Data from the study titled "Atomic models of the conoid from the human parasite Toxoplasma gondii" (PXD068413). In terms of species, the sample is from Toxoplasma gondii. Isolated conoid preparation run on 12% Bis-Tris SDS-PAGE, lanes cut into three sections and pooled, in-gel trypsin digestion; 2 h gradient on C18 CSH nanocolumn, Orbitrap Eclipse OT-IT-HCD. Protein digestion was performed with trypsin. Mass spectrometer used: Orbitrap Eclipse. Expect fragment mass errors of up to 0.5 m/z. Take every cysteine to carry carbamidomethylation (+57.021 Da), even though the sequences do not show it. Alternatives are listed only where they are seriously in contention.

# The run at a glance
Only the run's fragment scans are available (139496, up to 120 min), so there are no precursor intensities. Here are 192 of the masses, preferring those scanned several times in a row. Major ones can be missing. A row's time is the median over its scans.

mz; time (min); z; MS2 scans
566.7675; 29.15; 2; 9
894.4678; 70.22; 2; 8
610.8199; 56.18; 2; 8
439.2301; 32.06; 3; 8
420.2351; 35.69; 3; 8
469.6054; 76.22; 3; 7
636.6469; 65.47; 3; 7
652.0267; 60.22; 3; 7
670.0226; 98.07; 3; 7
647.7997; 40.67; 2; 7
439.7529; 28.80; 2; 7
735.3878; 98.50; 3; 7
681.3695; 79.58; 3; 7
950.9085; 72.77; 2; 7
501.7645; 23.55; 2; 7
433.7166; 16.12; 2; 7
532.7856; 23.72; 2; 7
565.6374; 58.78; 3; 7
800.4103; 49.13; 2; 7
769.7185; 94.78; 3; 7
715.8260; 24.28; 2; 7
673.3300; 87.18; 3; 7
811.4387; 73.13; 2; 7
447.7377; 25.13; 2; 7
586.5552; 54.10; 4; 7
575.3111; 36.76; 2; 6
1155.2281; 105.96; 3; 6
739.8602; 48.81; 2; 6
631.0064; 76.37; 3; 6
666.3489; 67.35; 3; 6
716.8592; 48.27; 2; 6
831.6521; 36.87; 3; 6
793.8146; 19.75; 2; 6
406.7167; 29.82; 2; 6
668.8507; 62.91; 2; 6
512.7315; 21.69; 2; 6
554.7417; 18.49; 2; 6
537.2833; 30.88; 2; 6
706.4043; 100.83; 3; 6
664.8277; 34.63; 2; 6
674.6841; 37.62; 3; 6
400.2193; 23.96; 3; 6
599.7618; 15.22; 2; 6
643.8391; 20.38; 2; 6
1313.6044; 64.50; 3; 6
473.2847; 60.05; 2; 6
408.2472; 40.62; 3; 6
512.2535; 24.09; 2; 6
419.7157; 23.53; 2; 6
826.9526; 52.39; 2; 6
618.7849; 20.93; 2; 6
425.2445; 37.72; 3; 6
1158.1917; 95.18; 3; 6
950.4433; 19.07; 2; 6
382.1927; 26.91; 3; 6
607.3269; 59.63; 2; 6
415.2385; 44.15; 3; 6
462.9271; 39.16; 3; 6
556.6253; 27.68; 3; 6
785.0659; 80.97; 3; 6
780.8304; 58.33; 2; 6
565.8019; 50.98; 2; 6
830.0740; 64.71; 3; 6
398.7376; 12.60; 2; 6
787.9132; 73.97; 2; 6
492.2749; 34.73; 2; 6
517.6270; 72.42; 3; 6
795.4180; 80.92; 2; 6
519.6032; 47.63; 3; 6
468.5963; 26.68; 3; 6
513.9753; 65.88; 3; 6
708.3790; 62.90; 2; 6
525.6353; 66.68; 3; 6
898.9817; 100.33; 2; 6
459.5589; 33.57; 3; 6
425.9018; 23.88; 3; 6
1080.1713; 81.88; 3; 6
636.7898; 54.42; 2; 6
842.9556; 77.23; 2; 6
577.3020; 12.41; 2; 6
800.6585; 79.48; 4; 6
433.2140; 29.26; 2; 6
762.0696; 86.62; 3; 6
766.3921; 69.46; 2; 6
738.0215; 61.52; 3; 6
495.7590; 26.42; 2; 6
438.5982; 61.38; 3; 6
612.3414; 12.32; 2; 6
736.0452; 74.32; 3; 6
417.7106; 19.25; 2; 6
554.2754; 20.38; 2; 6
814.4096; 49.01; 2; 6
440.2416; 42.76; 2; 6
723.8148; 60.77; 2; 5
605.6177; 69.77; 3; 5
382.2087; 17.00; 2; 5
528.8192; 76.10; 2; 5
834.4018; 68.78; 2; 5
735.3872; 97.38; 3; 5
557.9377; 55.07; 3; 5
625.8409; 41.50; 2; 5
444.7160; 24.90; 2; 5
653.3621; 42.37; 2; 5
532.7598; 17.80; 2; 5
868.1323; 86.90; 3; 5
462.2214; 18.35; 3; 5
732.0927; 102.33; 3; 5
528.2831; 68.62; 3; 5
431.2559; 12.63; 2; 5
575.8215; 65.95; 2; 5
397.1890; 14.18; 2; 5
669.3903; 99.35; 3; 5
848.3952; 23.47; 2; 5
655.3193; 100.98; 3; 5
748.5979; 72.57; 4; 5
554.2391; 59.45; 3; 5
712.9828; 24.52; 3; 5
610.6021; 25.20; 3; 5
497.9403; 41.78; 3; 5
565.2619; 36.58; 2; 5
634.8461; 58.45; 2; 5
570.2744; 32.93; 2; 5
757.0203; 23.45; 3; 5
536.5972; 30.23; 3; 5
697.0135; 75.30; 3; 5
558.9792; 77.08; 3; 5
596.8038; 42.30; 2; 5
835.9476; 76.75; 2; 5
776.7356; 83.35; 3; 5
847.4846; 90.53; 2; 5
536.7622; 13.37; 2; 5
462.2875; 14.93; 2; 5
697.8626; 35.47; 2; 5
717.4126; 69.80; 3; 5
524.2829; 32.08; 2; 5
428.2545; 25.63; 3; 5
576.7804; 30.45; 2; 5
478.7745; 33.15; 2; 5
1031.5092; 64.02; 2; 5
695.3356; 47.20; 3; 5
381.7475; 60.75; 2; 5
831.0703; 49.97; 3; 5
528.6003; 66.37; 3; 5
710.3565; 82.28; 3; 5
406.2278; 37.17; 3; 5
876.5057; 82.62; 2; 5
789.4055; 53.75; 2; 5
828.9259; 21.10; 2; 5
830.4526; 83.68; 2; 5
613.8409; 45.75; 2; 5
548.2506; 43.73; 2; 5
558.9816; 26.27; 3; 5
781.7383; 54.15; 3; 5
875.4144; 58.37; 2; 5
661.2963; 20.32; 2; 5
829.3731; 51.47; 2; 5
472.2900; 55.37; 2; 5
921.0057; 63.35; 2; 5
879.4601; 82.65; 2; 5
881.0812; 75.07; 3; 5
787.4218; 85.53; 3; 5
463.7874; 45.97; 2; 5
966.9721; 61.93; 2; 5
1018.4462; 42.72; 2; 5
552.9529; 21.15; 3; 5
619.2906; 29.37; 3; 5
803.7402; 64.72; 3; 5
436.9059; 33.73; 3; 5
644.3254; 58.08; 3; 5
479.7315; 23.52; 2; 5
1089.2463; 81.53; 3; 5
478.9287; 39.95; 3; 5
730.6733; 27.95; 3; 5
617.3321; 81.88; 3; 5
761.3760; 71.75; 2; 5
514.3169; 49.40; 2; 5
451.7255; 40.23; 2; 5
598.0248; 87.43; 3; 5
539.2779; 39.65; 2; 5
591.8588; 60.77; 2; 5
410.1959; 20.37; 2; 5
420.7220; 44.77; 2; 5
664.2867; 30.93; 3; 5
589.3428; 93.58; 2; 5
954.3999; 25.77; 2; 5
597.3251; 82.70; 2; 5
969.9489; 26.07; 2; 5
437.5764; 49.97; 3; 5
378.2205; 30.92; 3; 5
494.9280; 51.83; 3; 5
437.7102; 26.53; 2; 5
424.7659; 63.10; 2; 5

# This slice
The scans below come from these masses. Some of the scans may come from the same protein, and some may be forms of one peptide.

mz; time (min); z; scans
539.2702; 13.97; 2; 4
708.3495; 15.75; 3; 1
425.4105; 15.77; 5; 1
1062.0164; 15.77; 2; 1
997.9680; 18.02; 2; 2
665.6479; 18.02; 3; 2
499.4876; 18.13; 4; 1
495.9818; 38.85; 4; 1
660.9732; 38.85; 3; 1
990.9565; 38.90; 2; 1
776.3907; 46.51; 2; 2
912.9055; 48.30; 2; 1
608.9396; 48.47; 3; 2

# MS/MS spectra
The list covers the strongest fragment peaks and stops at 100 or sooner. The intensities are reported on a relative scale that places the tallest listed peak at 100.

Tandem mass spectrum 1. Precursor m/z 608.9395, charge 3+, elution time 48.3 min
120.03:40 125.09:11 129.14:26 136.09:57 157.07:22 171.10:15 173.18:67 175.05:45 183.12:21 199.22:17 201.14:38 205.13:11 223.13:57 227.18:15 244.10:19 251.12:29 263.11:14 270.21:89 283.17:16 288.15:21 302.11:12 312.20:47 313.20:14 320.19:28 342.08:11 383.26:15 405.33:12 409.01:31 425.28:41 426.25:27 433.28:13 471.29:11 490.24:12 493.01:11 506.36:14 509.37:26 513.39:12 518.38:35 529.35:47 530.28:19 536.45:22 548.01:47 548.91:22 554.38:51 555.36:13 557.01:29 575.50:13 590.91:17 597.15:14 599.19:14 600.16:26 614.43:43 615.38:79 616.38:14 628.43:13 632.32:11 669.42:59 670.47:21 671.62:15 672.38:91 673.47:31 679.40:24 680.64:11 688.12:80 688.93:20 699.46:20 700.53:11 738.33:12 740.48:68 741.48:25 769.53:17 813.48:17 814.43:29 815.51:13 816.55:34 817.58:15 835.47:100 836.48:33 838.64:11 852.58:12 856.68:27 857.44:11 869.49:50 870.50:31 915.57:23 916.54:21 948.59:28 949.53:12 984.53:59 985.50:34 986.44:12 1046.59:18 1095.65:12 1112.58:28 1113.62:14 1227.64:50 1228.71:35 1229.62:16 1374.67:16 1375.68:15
Labelled peaks: y1 +R 175.05 | y2 +H 312.20 | y3 +I 425.28 | y4 +E 554.38 | y5 +D 669.42 | y6 +A 740.48 | y7 +E 869.49 | y8 +D 984.53 | y8^2+ 493.01 | y9 +Q 1112.58 | y9^2+ 557.01 | y10 +D 1227.64 | y10^2+ 614.43 | y11 +F 1374.67 | y11^2+ 688.12 | y12^2+ +Y 769.53 | y14^2+ +SS 856.68 | b2 +LS 201.14 | b3 +S 288.15 | b3-H2O 270.21 | b4-H2O 433.28 | a2 173.18 | imm F 120.03 | imm Y 136.09 | y4 iso1 555.36 | y5 iso1 670.47 | y6 iso1 741.48 | y7 iso1 870.50 | y8 iso1 985.50 | y9 iso1 1113.62 | y10 iso1 1228.71 | y11 iso1 1375.68
Peptide matches:
* LSSYFDQDEADEIHR | 99%
Source protein: Bax inhibitor 1, related protein (TGME49_255895, S8F3E8)

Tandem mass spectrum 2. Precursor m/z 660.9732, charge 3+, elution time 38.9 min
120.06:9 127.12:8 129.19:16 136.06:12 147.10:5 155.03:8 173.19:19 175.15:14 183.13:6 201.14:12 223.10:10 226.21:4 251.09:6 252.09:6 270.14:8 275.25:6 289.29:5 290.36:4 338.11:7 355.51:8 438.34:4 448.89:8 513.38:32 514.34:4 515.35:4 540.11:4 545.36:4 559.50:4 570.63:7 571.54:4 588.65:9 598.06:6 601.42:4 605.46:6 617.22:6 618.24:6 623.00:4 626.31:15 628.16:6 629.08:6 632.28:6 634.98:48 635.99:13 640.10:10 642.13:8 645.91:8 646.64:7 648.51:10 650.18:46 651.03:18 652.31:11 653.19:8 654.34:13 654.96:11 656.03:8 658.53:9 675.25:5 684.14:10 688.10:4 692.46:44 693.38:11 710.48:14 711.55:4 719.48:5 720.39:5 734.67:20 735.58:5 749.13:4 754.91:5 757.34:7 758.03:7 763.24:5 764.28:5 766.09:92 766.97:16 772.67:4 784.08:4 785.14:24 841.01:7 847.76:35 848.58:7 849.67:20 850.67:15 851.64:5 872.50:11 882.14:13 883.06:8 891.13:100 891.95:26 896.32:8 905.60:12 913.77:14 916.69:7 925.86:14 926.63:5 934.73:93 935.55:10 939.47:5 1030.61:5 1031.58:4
Compared with scan 1, the neutral mass is about 156.10 Da heavier. The peaks in common include that scan's b2 and y1. Moved by the same mass, divided by the ion's charge: scan 1's y4 to 710.48 (y5 here), y9^2+ to 634.98 (y10^2+ here), y10^2+ to 692.46 (y11^2+ here), y11^2+ to 766.09 (y12^2+ here), y12^2+ to 847.76 (y13^2+ here).
Labelled peaks: y1 +R 175.15 | y5 710.48 | y8^2+ +EAD 513.38 | y10^2+ +QD 634.98 | y11^2+ +D 692.46 | y12^2+ +F 766.09 | y13^2+ +Y 847.76 | y14^2+ +S 891.13 | y15^2+ +S 934.73 | b2 +LS 201.14 | b2-H2O 183.13 | b3-H2O 270.14 | a2 173.19 | p-H2O^3+ 654.96 | imm F 120.06 | imm Y 136.06 | y5 iso1 711.55
Peptide matches:
* LSSYFDQDEADEIHRR | 99%
Source protein: Bax inhibitor 1, related protein (TGME49_255895, S8F3E8)

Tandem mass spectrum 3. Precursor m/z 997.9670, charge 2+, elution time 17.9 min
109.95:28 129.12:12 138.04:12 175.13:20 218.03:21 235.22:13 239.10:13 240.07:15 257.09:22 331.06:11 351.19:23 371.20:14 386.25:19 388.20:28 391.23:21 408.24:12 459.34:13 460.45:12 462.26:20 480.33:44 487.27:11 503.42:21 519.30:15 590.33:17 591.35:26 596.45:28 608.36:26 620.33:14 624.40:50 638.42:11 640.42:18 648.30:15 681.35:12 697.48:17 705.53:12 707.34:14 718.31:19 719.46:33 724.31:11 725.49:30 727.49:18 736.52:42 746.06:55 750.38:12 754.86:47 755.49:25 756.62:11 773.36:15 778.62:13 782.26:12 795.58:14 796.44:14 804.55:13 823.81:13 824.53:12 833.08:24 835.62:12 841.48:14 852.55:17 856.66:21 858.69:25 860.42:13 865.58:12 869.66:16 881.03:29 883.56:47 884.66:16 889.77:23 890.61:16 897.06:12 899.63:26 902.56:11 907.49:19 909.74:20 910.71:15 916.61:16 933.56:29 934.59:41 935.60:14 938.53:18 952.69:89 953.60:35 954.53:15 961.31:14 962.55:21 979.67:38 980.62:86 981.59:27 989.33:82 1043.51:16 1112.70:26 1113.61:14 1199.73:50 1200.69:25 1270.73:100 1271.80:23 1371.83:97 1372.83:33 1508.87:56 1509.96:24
Labelled peaks: y1 +R 175.13 | y4 +NTL 503.42 | y5 +H 640.42 | y6 +S 727.49 | y8 +PQ 952.69 | y9 +C 1112.70 | y10 +S 1199.73 | y11 +A 1270.73 | y12 +T 1371.83 | y13 +H 1508.87 | y13^2+ 754.86 | y15^2+ +GV 833.08 | y16^2+ +L 889.77 | b4 388.20 | b5 +V 487.27 | b6 +H 624.40 | b7 +T 725.49 | b9 +AS 883.56 | b10 +C 1043.51 | y8-H2O 934.59 | b9-H2O 865.58 | a5 459.34 | a6 596.45 | a7 697.48 | p-H2O^2+ 989.33 | b9 iso1 884.66 | y8 iso1 953.60 | y9 iso1 1113.61 | y10 iso1 1200.69 | y11 iso1 1271.80 | y12 iso1 1372.83 | y13 iso1 1509.96
Peptide matches:
* GCLGVHTASCPQSHNTLR | 99%
Source protein: Bax inhibitor 1, related protein (TGME49_255895, S8F3E8)

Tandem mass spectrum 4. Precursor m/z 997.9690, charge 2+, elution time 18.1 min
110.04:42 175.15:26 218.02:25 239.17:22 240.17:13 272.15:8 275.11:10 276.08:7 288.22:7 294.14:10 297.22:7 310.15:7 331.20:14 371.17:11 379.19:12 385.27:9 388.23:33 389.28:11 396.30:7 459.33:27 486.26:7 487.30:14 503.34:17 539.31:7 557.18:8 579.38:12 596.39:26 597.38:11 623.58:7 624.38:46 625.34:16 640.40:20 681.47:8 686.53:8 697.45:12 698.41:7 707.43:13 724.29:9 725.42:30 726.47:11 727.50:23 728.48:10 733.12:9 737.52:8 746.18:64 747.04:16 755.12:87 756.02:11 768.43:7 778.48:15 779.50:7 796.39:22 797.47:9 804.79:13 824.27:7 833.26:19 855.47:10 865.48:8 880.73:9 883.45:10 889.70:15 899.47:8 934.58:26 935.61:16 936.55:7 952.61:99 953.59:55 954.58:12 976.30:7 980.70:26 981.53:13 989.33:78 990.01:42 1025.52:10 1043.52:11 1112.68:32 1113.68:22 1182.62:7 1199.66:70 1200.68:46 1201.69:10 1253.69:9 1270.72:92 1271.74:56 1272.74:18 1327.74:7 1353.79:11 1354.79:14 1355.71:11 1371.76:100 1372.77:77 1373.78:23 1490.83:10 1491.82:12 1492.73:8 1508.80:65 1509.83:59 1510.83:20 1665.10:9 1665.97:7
The same precursor as scan 3 and at about the same time. Recurring here: that scan's y9, y10, y11, y12, y13, y13^2+, y15^2+ and y16^2+.
Labelled peaks: y1 +R 175.15 | y2 +L 288.22 | y4 +NT 503.34 | y5 +H 640.40 | y6 +S 727.50 | y7 +Q 855.47 | y8 +P 952.61 | y9 +C 1112.68 | y9^2+ 557.18 | y10 +S 1199.66 | y11 +A 1270.72 | y12 +T 1371.76 | y12^2+ 686.53 | y13 +H 1508.80 | y13^2+ 755.12 | y15^2+ +GV 833.26 | y16^2+ +L 889.70 | b2 +GC 218.02 | b3 +L 331.20 | b4 +G 388.23 | b5 +V 487.30 | b6 +H 624.38 | b7 +T 725.42 | b8 +A 796.39 | b9 +S 883.45 | b10 +C 1043.52 | b13 +PQS 1355.71 | b14 +H 1492.73 | y4-NH3 486.26 | y8-H2O 934.58 | y10-NH3 1182.62 | y11-NH3 1253.69 | y13-H2O 1490.83 | b7-H2O 707.43 | b8-H2O 778.48 | b9-H2O 865.48 | b10-H2O 1025.52 | a5 459.33 | a6 596.39 | a7 697.45 | a8 768.43 | a13 1327.74 | p-H2O^2+ 989.33 | imm H 110.04 | b6 iso1 625.34 | b7 iso1 726.47 | y6 iso1 728.48 | b8-H2O iso1 779.50 | b8 iso1 797.47 | y8-H2O iso1 935.61 | y8 iso1 953.59 | y9 iso1 1113.68 | y10 iso1 1200.68 | y11 iso1 1271.74 | y12 iso1 1372.77 | y13 iso1 1509.83
Peptide matches:
* GCLGVHTASCPQSHNTLR | 99%
Source protein: Bax inhibitor 1, related protein (TGME49_255895, S8F3E8)

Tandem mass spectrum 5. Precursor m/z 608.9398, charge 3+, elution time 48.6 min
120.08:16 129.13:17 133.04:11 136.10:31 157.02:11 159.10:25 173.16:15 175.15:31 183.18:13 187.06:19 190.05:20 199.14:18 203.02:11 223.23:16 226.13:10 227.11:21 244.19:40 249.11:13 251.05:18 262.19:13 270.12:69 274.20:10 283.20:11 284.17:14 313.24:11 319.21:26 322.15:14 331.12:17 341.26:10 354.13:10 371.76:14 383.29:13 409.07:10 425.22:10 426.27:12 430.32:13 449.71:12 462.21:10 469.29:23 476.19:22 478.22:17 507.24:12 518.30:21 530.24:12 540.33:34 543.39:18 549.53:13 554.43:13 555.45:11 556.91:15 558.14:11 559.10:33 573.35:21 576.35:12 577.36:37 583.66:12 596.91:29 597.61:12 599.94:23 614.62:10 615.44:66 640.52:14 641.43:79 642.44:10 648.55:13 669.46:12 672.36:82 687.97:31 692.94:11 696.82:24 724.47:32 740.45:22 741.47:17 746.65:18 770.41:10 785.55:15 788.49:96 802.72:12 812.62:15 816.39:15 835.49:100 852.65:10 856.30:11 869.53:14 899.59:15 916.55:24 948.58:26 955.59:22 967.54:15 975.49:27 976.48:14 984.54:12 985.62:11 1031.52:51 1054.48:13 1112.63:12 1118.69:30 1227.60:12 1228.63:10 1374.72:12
Same precursor as scan 1 and at about the same time. The peaks in common include that scan's y8, y9, y9^2+, y10, y10^2+, y11, y11^2+ and y14^2+.
Labelled peaks: y1 +R 175.15 | y3 +IH 425.22 | y4 +E 554.43 | y5 +D 669.46 | y6 +A 740.45 | y7 +E 869.53 | y8 +D 984.54 | y9 +Q 1112.63 | y9^2+ 556.91 | y10 +D 1227.60 | y10^2+ 614.62 | y11 +F 1374.72 | y11^2+ 687.97 | y14^2+ +SSY 856.30 | b9^2+ 543.39 | b2-H2O 183.18 | b3-H2O 270.12 | a2 173.16 | imm F 120.08 | imm Y 136.10 | y10 iso1 1228.63
Peptide matches:
* LSSYFDQDEADEIHR | 99%
Source protein: Bax inhibitor 1, related protein (TGME49_255895, S8F3E8)

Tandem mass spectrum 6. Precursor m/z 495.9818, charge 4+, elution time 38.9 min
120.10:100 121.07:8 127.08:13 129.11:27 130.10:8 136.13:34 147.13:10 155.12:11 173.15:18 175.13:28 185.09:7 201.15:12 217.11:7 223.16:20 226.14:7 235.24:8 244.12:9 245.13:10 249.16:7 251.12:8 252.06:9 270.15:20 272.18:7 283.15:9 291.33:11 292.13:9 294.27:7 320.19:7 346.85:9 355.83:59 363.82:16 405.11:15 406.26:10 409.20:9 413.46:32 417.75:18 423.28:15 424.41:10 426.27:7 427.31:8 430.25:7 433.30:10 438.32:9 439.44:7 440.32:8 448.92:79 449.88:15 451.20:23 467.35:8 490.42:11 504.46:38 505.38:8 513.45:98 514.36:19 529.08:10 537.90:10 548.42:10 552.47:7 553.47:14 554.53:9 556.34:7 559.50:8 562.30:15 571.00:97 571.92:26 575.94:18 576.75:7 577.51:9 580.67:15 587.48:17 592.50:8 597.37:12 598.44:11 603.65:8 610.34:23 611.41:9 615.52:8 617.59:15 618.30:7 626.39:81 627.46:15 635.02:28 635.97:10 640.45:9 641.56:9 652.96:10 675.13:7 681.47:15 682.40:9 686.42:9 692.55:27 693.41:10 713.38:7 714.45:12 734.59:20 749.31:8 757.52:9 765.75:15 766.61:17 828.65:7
The same neutral mass as scan 2, in a different charge state and at about the same time. Recurring here: scan 2's b2, y1, y8^2+, y10^2+ and y12^2+.
Labelled peaks: y1 +R 175.13 | y5^2+ 355.83 | y6^2+ +D 413.46 | y7^2+ +A 448.92 | y8^2+ +E 513.45 | y9^2+ +D 571.00 | y10^2+ +Q 635.02 | y12^2+ +FD 765.75 | b2 +LS 201.15 | b4 +SY 451.20 | b6 +FD 713.38 | b3-H2O 270.15 | a2 173.15 | imm F 120.10 | imm Y 136.13
Peptide matches:
* LSSYFDQDEADEIHRR | 99%
Source protein: Bax inhibitor 1, related protein (TGME49_255895, S8F3E8)

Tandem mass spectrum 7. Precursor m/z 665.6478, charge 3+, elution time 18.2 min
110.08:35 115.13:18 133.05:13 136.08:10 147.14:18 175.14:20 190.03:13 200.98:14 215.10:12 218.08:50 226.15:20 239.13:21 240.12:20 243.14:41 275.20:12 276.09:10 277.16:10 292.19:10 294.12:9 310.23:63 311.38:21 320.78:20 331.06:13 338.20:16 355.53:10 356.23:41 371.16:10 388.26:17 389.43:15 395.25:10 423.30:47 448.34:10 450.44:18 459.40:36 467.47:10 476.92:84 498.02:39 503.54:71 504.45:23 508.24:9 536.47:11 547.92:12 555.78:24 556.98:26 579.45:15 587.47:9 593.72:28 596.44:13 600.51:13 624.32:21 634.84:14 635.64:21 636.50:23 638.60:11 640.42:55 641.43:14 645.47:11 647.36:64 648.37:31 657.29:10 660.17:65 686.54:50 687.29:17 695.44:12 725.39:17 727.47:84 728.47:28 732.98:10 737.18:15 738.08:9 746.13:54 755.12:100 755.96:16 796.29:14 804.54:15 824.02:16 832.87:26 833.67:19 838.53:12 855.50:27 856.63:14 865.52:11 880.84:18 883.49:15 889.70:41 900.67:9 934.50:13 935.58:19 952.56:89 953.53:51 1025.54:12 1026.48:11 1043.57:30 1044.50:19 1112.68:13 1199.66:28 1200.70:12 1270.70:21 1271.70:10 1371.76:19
Same neutral mass as scan 4, in a different charge state and at about the same time. Recurring here: that scan's y9, y9^2+, y10, y11, y12, y12^2+, y13^2+ and y16^2+.
Labelled peaks: y1 +R 175.14 | y5 640.42 | y5^2+ 320.78 | y6 +S 727.47 | y7 +Q 855.50 | y8 +P 952.56 | y8^2+ 476.92 | y9 +C 1112.68 | y9^2+ 556.98 | y10 +S 1199.66 | y10^2+ 600.51 | y11 +A 1270.70 | y12 +T 1371.76 | y12^2+ 686.54 | y13^2+ +H 755.12 | y16^2+ +LGV 889.70 | b2 +GC 218.08 | b4 +LG 388.26 | b6 +VH 624.32 | b7 +T 725.39 | b9 +AS 883.49 | b10 +C 1043.57 | b12^2+ +PQ 634.84 | y7-NH3 838.53 | y8-NH3 935.58 | b9-H2O 865.52 | b10-H2O 1025.54 | imm H 110.08 | y5 iso1 641.43 | y6 iso1 728.47 | y7 iso1 856.63 | y8 iso1 953.53 | b10 iso1 1044.50 | y10 iso1 1200.70 | y11 iso1 1271.70
Peptide matches:
* GCLGVHTASCPQSHNTLR | 99%
Source protein: Bax inhibitor 1, related protein (TGME49_255895, S8F3E8)

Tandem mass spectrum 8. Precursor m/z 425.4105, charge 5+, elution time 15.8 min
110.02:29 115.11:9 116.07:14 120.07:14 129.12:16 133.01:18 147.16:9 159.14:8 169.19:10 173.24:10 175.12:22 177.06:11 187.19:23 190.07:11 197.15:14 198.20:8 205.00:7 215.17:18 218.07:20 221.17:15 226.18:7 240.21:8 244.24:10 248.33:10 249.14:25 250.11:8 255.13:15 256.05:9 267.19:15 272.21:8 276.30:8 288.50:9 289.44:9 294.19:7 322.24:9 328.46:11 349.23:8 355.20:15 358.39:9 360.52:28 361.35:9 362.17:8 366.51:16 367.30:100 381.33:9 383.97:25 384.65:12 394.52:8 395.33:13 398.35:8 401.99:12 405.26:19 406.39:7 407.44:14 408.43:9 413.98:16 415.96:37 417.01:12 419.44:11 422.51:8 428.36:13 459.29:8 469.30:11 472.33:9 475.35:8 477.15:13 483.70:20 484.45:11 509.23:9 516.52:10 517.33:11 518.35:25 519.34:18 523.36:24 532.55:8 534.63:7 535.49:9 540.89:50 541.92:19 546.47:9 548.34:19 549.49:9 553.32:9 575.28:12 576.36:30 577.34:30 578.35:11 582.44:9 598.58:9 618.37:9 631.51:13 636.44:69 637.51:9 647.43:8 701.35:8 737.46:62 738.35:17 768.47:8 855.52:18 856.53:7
Relative to scan 4, this peptide measures about 128.09 Da heavier. Shared peaks include that scan's b2. Moved by the same mass: scan 4's y2 to 415.96 (y3 here), y4 to 631.51 (y5 here), y5 to 768.47 (y6 here), y6 to 855.52 (y7 here).
Labelled peaks: y1 +K 147.16 | y3 +LR 415.96 | y4 +T 517.33 | y5 +N 631.51 | y6 +H 768.47 | y7 +S 855.52 | y9^2+ +PQ 540.89 | y17^3+ 636.44 | b2 +GC 218.07 | y3-H2O 398.35 | a2 190.07 | imm H 110.02 | y3 iso1 417.01 | y7 iso1 856.53
Peptide matches:
* GCLGVHTASCPQSHNTLRK | 99%
Source protein: Bax inhibitor 1, related protein (TGME49_255895, S8F3E8)

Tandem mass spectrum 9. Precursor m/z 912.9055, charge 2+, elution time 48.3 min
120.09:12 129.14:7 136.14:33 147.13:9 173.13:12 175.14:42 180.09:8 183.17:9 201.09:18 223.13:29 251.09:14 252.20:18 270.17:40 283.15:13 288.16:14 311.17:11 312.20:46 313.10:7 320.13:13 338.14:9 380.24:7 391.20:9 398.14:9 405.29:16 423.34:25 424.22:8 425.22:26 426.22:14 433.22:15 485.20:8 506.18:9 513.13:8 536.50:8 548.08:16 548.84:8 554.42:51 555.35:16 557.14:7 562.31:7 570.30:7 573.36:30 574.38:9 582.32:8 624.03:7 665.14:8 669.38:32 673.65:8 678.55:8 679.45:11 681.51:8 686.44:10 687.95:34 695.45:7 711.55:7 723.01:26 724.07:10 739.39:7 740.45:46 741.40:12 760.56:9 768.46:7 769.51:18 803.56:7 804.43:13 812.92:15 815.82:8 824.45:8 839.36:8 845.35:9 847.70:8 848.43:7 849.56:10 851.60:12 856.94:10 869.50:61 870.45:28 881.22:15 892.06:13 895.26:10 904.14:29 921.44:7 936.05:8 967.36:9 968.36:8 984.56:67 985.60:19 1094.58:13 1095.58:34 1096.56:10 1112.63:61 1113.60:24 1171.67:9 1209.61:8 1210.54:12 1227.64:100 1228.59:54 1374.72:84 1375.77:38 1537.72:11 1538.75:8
Same neutral mass as scan 1, in a different charge state and at about the same time. The peaks in common include scan 1's y6, y7, y8, y9, y10, y11, y11^2+ and y12^2+.
Labelled peaks: y1 +R 175.14 | y2 +H 312.20 | y3 +I 425.22 | y4 +E 554.42 | y5 +D 669.38 | y6 +A 740.45 | y7 +E 869.50 | y8 +D 984.56 | y9 +Q 1112.63 | y10 +D 1227.64 | y11 +F 1374.72 | y11^2+ 687.95 | y12 +Y 1537.72 | y12^2+ 769.51 | y13^2+ +S 812.92 | b2 +LS 201.09 | b3 +S 288.16 | y9-H2O 1094.58 | y9-NH3 1095.58 | y10-H2O 1209.61 | y10-NH3 1210.54 | y12-H2O^2+ 760.56 | b2-H2O 183.17 | b3-H2O 270.17 | b4-H2O 433.22 | b6-H2O 695.45 | b7-NH3 824.45 | a2 173.13 | a4 423.34 | a5 570.30 | p-H2O^2+ 904.14 | imm F 120.09 | imm Y 136.14 | y4 iso1 555.35 | y6 iso1 741.40 | y7 iso1 870.45 | y8 iso1 985.60 | y9-NH3 iso1 1096.56 | y9 iso1 1113.60 | y10 iso1 1228.59 | y11 iso1 1375.77 | y12 iso1 1538.75
Peptide matches:
* LSSYFDQDEADEIHR | 99%
Source protein: Bax inhibitor 1, related protein (TGME49_255895, S8F3E8)

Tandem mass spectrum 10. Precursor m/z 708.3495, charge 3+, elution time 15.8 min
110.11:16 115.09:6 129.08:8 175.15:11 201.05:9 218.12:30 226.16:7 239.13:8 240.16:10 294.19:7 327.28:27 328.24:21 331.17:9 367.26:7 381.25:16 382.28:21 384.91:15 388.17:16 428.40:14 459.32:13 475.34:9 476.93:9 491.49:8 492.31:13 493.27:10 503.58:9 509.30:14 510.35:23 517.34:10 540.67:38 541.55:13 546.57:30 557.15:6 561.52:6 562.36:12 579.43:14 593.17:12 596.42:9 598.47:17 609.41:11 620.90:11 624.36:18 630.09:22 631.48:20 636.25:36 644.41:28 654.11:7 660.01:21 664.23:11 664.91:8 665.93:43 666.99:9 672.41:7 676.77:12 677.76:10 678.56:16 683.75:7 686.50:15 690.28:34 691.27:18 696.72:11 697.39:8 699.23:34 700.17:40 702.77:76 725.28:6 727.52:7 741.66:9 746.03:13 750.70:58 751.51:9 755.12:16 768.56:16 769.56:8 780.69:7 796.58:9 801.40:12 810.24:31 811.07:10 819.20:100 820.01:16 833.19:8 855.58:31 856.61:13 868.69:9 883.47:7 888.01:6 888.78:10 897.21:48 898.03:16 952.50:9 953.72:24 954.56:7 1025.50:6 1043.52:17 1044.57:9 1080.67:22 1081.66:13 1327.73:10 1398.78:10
The same neutral mass as scan 8, in a different charge state and at about the same time. Recurring here: that scan's b2, y4, y5, y6, y7 and y17^3+.
Labelled peaks: y4 517.34 | y5 +N 631.48 | y6 +H 768.56 | y6^2+ 384.91 | y7 +S 855.58 | y7^2+ 428.40 | y9 +PQ 1080.67 | y10^2+ +C 620.90 | y11 +S 1327.73 | y12 +A 1398.78 | y12^2+ 700.17 | y13^2+ +T 750.70 | y14^2+ +H 819.20 | y14^3+ 546.57 | y15^2+ +V 868.69 | y16^2+ +G 897.21 | y17^2+ +L 953.72 | y17^3+ 636.25 | b2 +GC 218.12 | b3 +L 331.17 | b4 +G 388.17 | b6 +VH 624.36 | b7 +T 725.28 | b8 +A 796.58 | b9 +S 883.47 | b10 +C 1043.52 | b13^2+ +PQS 678.56 | y16-H2O^2+ 888.01 | b10-H2O 1025.50 | a5 459.32 | a7 697.39 | p-H2O^3+ 702.77 | imm H 110.11 | y6 iso1 769.56 | y7 iso1 856.61 | b10 iso1 1044.57 | y9 iso1 1081.66
Peptide matches:
* GCLGVHTASCPQSHNTLRK | 99%
Source protein: Bax inhibitor 1, related protein (TGME49_255895, S8F3E8)

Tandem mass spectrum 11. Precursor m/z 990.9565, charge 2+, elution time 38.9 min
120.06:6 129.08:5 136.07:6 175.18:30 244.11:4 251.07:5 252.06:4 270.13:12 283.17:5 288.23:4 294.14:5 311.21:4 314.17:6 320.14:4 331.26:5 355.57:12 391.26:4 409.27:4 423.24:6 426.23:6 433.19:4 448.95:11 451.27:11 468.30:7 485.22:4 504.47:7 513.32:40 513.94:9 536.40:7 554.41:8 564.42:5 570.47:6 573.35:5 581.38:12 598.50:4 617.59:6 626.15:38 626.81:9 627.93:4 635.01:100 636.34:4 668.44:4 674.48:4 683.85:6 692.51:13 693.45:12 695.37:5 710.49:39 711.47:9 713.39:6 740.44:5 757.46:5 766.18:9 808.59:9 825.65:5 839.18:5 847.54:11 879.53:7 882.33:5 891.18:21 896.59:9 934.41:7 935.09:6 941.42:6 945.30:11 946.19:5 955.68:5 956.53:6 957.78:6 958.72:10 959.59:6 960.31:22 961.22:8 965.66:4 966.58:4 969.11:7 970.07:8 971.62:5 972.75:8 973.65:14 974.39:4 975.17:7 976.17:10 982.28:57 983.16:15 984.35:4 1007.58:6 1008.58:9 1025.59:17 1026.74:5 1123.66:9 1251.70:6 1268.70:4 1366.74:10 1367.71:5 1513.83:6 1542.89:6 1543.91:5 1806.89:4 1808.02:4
Same neutral mass as scan 6, at another charge and at about the same time. Recurring here: scan 6's b4, b6, y1, y8^2+, y10^2+ and y12^2+.
Labelled peaks: y1 +R 175.18 | y2 +R 331.26 | y3 +H 468.30 | y4 +I 581.38 | y5 +E 710.49 | y7 +AD 896.59 | y8 +E 1025.59 | y8^2+ 513.32 | y10 +QD 1268.70 | y10^2+ 635.01 | y12^2+ +FD 766.18 | y13^2+ +Y 847.54 | y14^2+ +S 891.18 | b3 +LSS 288.23 | b4 +Y 451.27 | b6 +FD 713.39 | b8 +QD 956.53 | b15 1806.89 | y2-NH3 314.17 | y4-NH3 564.42 | y7-NH3 879.53 | y8-H2O 1007.58 | y8-NH3 1008.58 | y9-NH3 1123.66 | y10-NH3 1251.70 | y10-H2O^2+ 626.15 | y11-NH3 1366.74 | b3-H2O 270.13 | b4-H2O 433.19 | b6-H2O 695.37 | a4 423.24 | y11^2+ or y5-H2O 692.51 | p-H2O^2+ 982.28 | imm F 120.06 | imm Y 136.07 | y5 iso1 711.47 | y8 iso1 1026.74 | y11-NH3 iso1 1367.71 | b15 iso1 1808.02
Peptide matches:
* LSSYFDQDEADEIHRR | 99%
Source protein: Bax inhibitor 1, related protein (TGME49_255895, S8F3E8)

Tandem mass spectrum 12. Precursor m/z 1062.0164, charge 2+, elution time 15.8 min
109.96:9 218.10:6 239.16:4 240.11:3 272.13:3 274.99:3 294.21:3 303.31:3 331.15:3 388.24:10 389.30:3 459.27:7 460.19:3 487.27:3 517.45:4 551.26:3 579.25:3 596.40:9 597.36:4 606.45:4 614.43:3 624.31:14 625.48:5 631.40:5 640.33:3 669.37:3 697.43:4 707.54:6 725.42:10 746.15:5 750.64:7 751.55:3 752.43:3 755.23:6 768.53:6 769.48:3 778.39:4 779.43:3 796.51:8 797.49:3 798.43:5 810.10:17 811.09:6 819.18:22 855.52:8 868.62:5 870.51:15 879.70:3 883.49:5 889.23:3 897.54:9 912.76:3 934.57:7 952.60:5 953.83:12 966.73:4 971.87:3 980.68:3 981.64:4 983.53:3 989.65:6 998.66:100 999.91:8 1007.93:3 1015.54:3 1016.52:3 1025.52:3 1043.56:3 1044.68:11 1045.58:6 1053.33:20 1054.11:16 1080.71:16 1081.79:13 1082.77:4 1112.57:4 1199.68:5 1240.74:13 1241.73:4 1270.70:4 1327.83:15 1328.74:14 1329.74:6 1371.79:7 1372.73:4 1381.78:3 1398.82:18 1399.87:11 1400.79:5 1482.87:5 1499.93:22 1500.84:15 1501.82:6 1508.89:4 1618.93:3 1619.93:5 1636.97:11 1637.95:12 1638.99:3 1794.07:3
Same neutral mass as scan 8, in a different charge state and at about the same time. Recurring here: scan 8's b2, y4 and y5.
Labelled peaks: y4 517.45 | y5 +N 631.40 | y8 +QSH 983.53 | y9 +P 1080.71 | y10 +C 1240.74 | y11 +S 1327.83 | y12 +A 1398.82 | y13 +T 1499.93 | y14 +H 1636.97 | y14^2+ 819.18 | y15^2+ +V 868.62 | y17^2+ +LG 953.83 | b2 +GC 218.10 | b3 +L 331.15 | b4 +G 388.24 | b5 +V 487.27 | b6 +H 624.31 | b7 +T 725.42 | b8 +A 796.51 | b9 +S 883.49 | b10 +C 1043.56 | y5-NH3 614.43 | y12-NH3 1381.78 | y13-NH3 1482.87 | y14-H2O 1618.93 | y14-NH3 1619.93 | y14-H2O^2+ 810.10 | b6-H2O 606.45 | b7-H2O 707.54 | b8-H2O 778.39 | b10-H2O 1025.52 | a5 459.27 | a6 596.40 | a7 697.43 | a10 1015.54 | a11 1112.57 | p-H2O^2+ 1053.33 | b4 iso1 389.30 | b6 iso1 625.48 | b8 iso1 797.49 | y9 iso1 1081.79 | y10 iso1 1241.73 | y11 iso1 1328.74 | y12 iso1 1399.87 | y13 iso1 1500.84 | y14 iso1 1637.95
Peptide matches:
* GCLGVHTASCPQSHNTLRK | 99%
Source protein: Bax inhibitor 1, related protein (TGME49_255895, S8F3E8)

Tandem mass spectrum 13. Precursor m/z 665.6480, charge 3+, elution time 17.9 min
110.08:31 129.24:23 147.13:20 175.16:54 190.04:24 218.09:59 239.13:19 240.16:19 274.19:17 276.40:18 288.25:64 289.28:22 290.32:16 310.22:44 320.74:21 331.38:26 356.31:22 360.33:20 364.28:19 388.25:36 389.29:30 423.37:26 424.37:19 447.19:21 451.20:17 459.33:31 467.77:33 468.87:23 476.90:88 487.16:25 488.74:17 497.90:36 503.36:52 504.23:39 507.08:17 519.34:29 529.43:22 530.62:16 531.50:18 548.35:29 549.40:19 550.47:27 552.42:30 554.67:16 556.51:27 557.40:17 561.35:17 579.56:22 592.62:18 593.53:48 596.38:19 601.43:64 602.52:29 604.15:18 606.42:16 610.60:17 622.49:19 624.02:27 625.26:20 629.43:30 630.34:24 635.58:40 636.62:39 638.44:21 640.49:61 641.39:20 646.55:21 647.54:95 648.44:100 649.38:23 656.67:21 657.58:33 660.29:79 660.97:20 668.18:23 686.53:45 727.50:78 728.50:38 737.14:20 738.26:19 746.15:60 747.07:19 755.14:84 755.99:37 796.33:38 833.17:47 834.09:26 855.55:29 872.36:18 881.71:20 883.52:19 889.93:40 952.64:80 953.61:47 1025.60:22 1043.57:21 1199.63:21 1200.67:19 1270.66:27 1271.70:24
The same precursor as scan 7 and at about the same time. The peaks in common include that scan's y7, y8, y8^2+, y10, y11, y12^2+, y13^2+ and y16^2+.
Labelled peaks: y1 +R 175.16 | y2 +L 288.25 | y3 +T 389.29 | y4 +N 503.36 | y5 +H 640.49 | y5^2+ 320.74 | y6 +S 727.50 | y6^2+ 364.28 | y7 +Q 855.55 | y8 +P 952.64 | y8^2+ 476.90 | y10 +SC 1199.63 | y11 +A 1270.66 | y12^2+ +T 686.53 | y13^2+ +H 755.14 | y15^2+ +GV 833.17 | y16^2+ +L 889.93 | y16^3+ 593.53 | b2 +GC 218.09 | b4 +LG 388.25 | b8 796.33 | b9 +S 883.52 | b10 +C 1043.57 | a2 190.04 | a6 596.38 | imm H 110.08 | y5 iso1 641.39 | y6 iso1 728.50 | y8 iso1 953.61 | y10 iso1 1200.67 | y11 iso1 1271.70
Peptide matches:
* GCLGVHTASCPQSHNTLR | 99%
Source protein: Bax inhibitor 1, related protein (TGME49_255895, S8F3E8)

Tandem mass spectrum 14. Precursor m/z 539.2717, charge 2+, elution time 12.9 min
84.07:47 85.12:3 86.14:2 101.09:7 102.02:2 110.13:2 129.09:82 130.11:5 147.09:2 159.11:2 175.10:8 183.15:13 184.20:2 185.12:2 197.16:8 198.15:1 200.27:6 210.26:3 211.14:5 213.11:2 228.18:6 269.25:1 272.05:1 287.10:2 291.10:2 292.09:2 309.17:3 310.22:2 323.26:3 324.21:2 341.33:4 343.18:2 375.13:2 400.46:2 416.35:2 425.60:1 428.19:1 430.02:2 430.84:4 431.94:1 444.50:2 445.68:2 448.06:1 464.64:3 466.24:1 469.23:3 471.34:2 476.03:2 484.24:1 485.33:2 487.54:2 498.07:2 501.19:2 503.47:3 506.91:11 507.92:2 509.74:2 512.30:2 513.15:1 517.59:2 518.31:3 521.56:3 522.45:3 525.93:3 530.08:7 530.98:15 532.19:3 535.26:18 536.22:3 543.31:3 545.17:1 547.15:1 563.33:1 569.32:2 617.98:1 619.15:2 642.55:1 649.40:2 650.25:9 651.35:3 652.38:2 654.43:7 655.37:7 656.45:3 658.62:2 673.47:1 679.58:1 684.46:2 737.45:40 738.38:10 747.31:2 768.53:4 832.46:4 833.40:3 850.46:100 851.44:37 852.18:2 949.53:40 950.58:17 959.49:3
Labelled peaks: y1 +R 175.10 | y3 +AE 375.13 | y4 +C 535.26 | y5 +D 650.25 | y6 +S 737.45 | y7 +L 850.46 | y8 +V 949.53 | b2 +KV 228.18 | b3 +L 341.33 | b5 +SD 543.31 | y4-NH3 518.31 | y7-H2O 832.46 | b2-H2O 210.26 | b2-NH3 211.14 | b3-H2O 323.26 | a1 101.09 | a2 200.27 | y4 iso1 536.22 | y5 iso1 651.35 | y6 iso1 738.38 | y7 iso1 851.44 | y8 iso1 950.58
Peptide matches:
* KVLSDCAER | 99%
Source protein: Bax inhibitor 1, related protein (TGME49_255895, S8F3E8)

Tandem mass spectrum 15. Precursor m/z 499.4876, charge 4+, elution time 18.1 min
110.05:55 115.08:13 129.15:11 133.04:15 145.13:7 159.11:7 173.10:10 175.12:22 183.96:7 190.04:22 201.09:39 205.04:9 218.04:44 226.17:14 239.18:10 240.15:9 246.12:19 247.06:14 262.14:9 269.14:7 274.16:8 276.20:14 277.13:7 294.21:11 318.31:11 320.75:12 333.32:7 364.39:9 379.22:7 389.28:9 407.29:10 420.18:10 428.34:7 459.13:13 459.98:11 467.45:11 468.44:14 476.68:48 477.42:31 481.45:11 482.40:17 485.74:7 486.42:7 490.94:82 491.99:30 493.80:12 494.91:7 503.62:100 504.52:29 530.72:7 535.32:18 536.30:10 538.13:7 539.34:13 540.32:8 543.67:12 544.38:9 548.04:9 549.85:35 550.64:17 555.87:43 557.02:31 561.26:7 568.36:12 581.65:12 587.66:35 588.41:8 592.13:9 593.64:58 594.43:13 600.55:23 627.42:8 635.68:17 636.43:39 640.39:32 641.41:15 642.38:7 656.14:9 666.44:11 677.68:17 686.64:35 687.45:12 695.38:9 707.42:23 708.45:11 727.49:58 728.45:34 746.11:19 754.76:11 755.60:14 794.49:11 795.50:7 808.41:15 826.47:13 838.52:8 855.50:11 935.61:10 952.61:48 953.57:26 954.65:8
Same neutral mass as scan 7, at another charge and at about the same time. The peaks in common include scan 7's b2, y1, y5, y6, y7, y8, y10^2+ and y12^2+.
Labelled peaks: y1 +R 175.12 | y3 +TL 389.28 | y5 +HN 640.39 | y6 +S 727.49 | y7 +Q 855.50 | y7^2+ 428.34 | y8 +P 952.61 | y10^2+ +SC 600.55 | y12^2+ +TA 686.64 | y15^3+ +GVH 555.87 | y16^3+ +L 593.64 | b2 +GC 218.04 | y4-NH3 486.42 | y7-NH3 838.52 | b7-H2O 707.42 | a2 190.04 | y4 or y13^3+ 503.62 | imm H 110.05 | y5 iso1 641.41 | b7-H2O iso1 708.45 | y6 iso1 728.45 | y8 iso1 953.57
Peptide matches:
* GCLGVHTASCPQSHNTLR | 99%
Source protein: Bax inhibitor 1, related protein (TGME49_255895, S8F3E8)

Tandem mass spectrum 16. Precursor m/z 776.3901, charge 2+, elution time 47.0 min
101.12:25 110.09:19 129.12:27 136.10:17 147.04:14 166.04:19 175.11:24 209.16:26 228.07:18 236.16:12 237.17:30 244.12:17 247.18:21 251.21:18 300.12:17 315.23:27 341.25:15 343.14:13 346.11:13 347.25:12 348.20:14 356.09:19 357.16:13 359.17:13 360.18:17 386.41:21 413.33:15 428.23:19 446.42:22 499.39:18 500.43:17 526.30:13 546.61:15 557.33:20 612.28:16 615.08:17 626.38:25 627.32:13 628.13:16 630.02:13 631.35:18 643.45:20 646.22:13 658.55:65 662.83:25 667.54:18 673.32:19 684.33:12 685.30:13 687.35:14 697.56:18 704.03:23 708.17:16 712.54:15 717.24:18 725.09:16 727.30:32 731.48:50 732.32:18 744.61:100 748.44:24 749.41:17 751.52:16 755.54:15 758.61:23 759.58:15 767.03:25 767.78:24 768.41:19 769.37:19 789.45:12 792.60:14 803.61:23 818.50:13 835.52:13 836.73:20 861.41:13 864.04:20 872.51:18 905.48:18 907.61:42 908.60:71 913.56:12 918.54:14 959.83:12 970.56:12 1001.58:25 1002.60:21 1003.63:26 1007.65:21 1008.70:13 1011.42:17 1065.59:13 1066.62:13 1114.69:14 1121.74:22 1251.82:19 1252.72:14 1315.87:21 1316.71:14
Labelled peaks: y1 +R 175.11 | y5 557.33 | y7 +VF 803.61 | y8 +D 918.54 | y9 +M(ox) 1065.59 | y11^2+ +HL 658.55 | b2 +HV 237.17 | b3-H2O 356.09 | b6-H2O 731.48 | a2 209.16 | a3 346.11 | b6-H2O iso1 732.32
Peptide matches:
* HVHLM(ox)DVFGPVER | 99%
Source protein: Bax inhibitor 1, related protein (TGME49_255895, S8F3E8)

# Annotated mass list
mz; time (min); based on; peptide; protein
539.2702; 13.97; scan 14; KVLSDCAER; Bax inhibitor 1, related protein (S8F3E8)
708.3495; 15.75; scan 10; GCLGVHTASCPQSHNTLRK; Bax inhibitor 1, related protein (S8F3E8)
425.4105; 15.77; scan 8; GCLGVHTASCPQSHNTLRK; Bax inhibitor 1, related protein (S8F3E8)
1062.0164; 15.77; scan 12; GCLGVHTASCPQSHNTLRK; Bax inhibitor 1, related protein (S8F3E8)
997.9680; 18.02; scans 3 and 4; GCLGVHTASCPQSHNTLR; Bax inhibitor 1, related protein (S8F3E8)
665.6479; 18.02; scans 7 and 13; GCLGVHTASCPQSHNTLR; Bax inhibitor 1, related protein (S8F3E8)
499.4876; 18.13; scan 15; GCLGVHTASCPQSHNTLR; Bax inhibitor 1, related protein (S8F3E8)
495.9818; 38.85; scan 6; LSSYFDQDEADEIHRR; Bax inhibitor 1, related protein (S8F3E8)
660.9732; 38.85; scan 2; LSSYFDQDEADEIHRR; Bax inhibitor 1, related protein (S8F3E8)
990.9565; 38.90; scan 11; LSSYFDQDEADEIHRR; Bax inhibitor 1, related protein (S8F3E8)
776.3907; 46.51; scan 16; HVHLM(ox)DVFGPVER; Bax inhibitor 1, related protein (S8F3E8)
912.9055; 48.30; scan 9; LSSYFDQDEADEIHR; Bax inhibitor 1, related protein (S8F3E8)
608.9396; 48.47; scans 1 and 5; LSSYFDQDEADEIHR; Bax inhibitor 1, related protein (S8F3E8)

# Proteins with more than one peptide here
- Scans 1, 2, 3, 4, 5, 6, 7, 8, 9, 10, 11, 12, 13, 14, 15 and 16: 6 peptides of Bax inhibitor 1, related protein (TGME49_255895, S8F3E8). These scans cover residues 462-474, 477-492 and 495-521 of its 556 residues.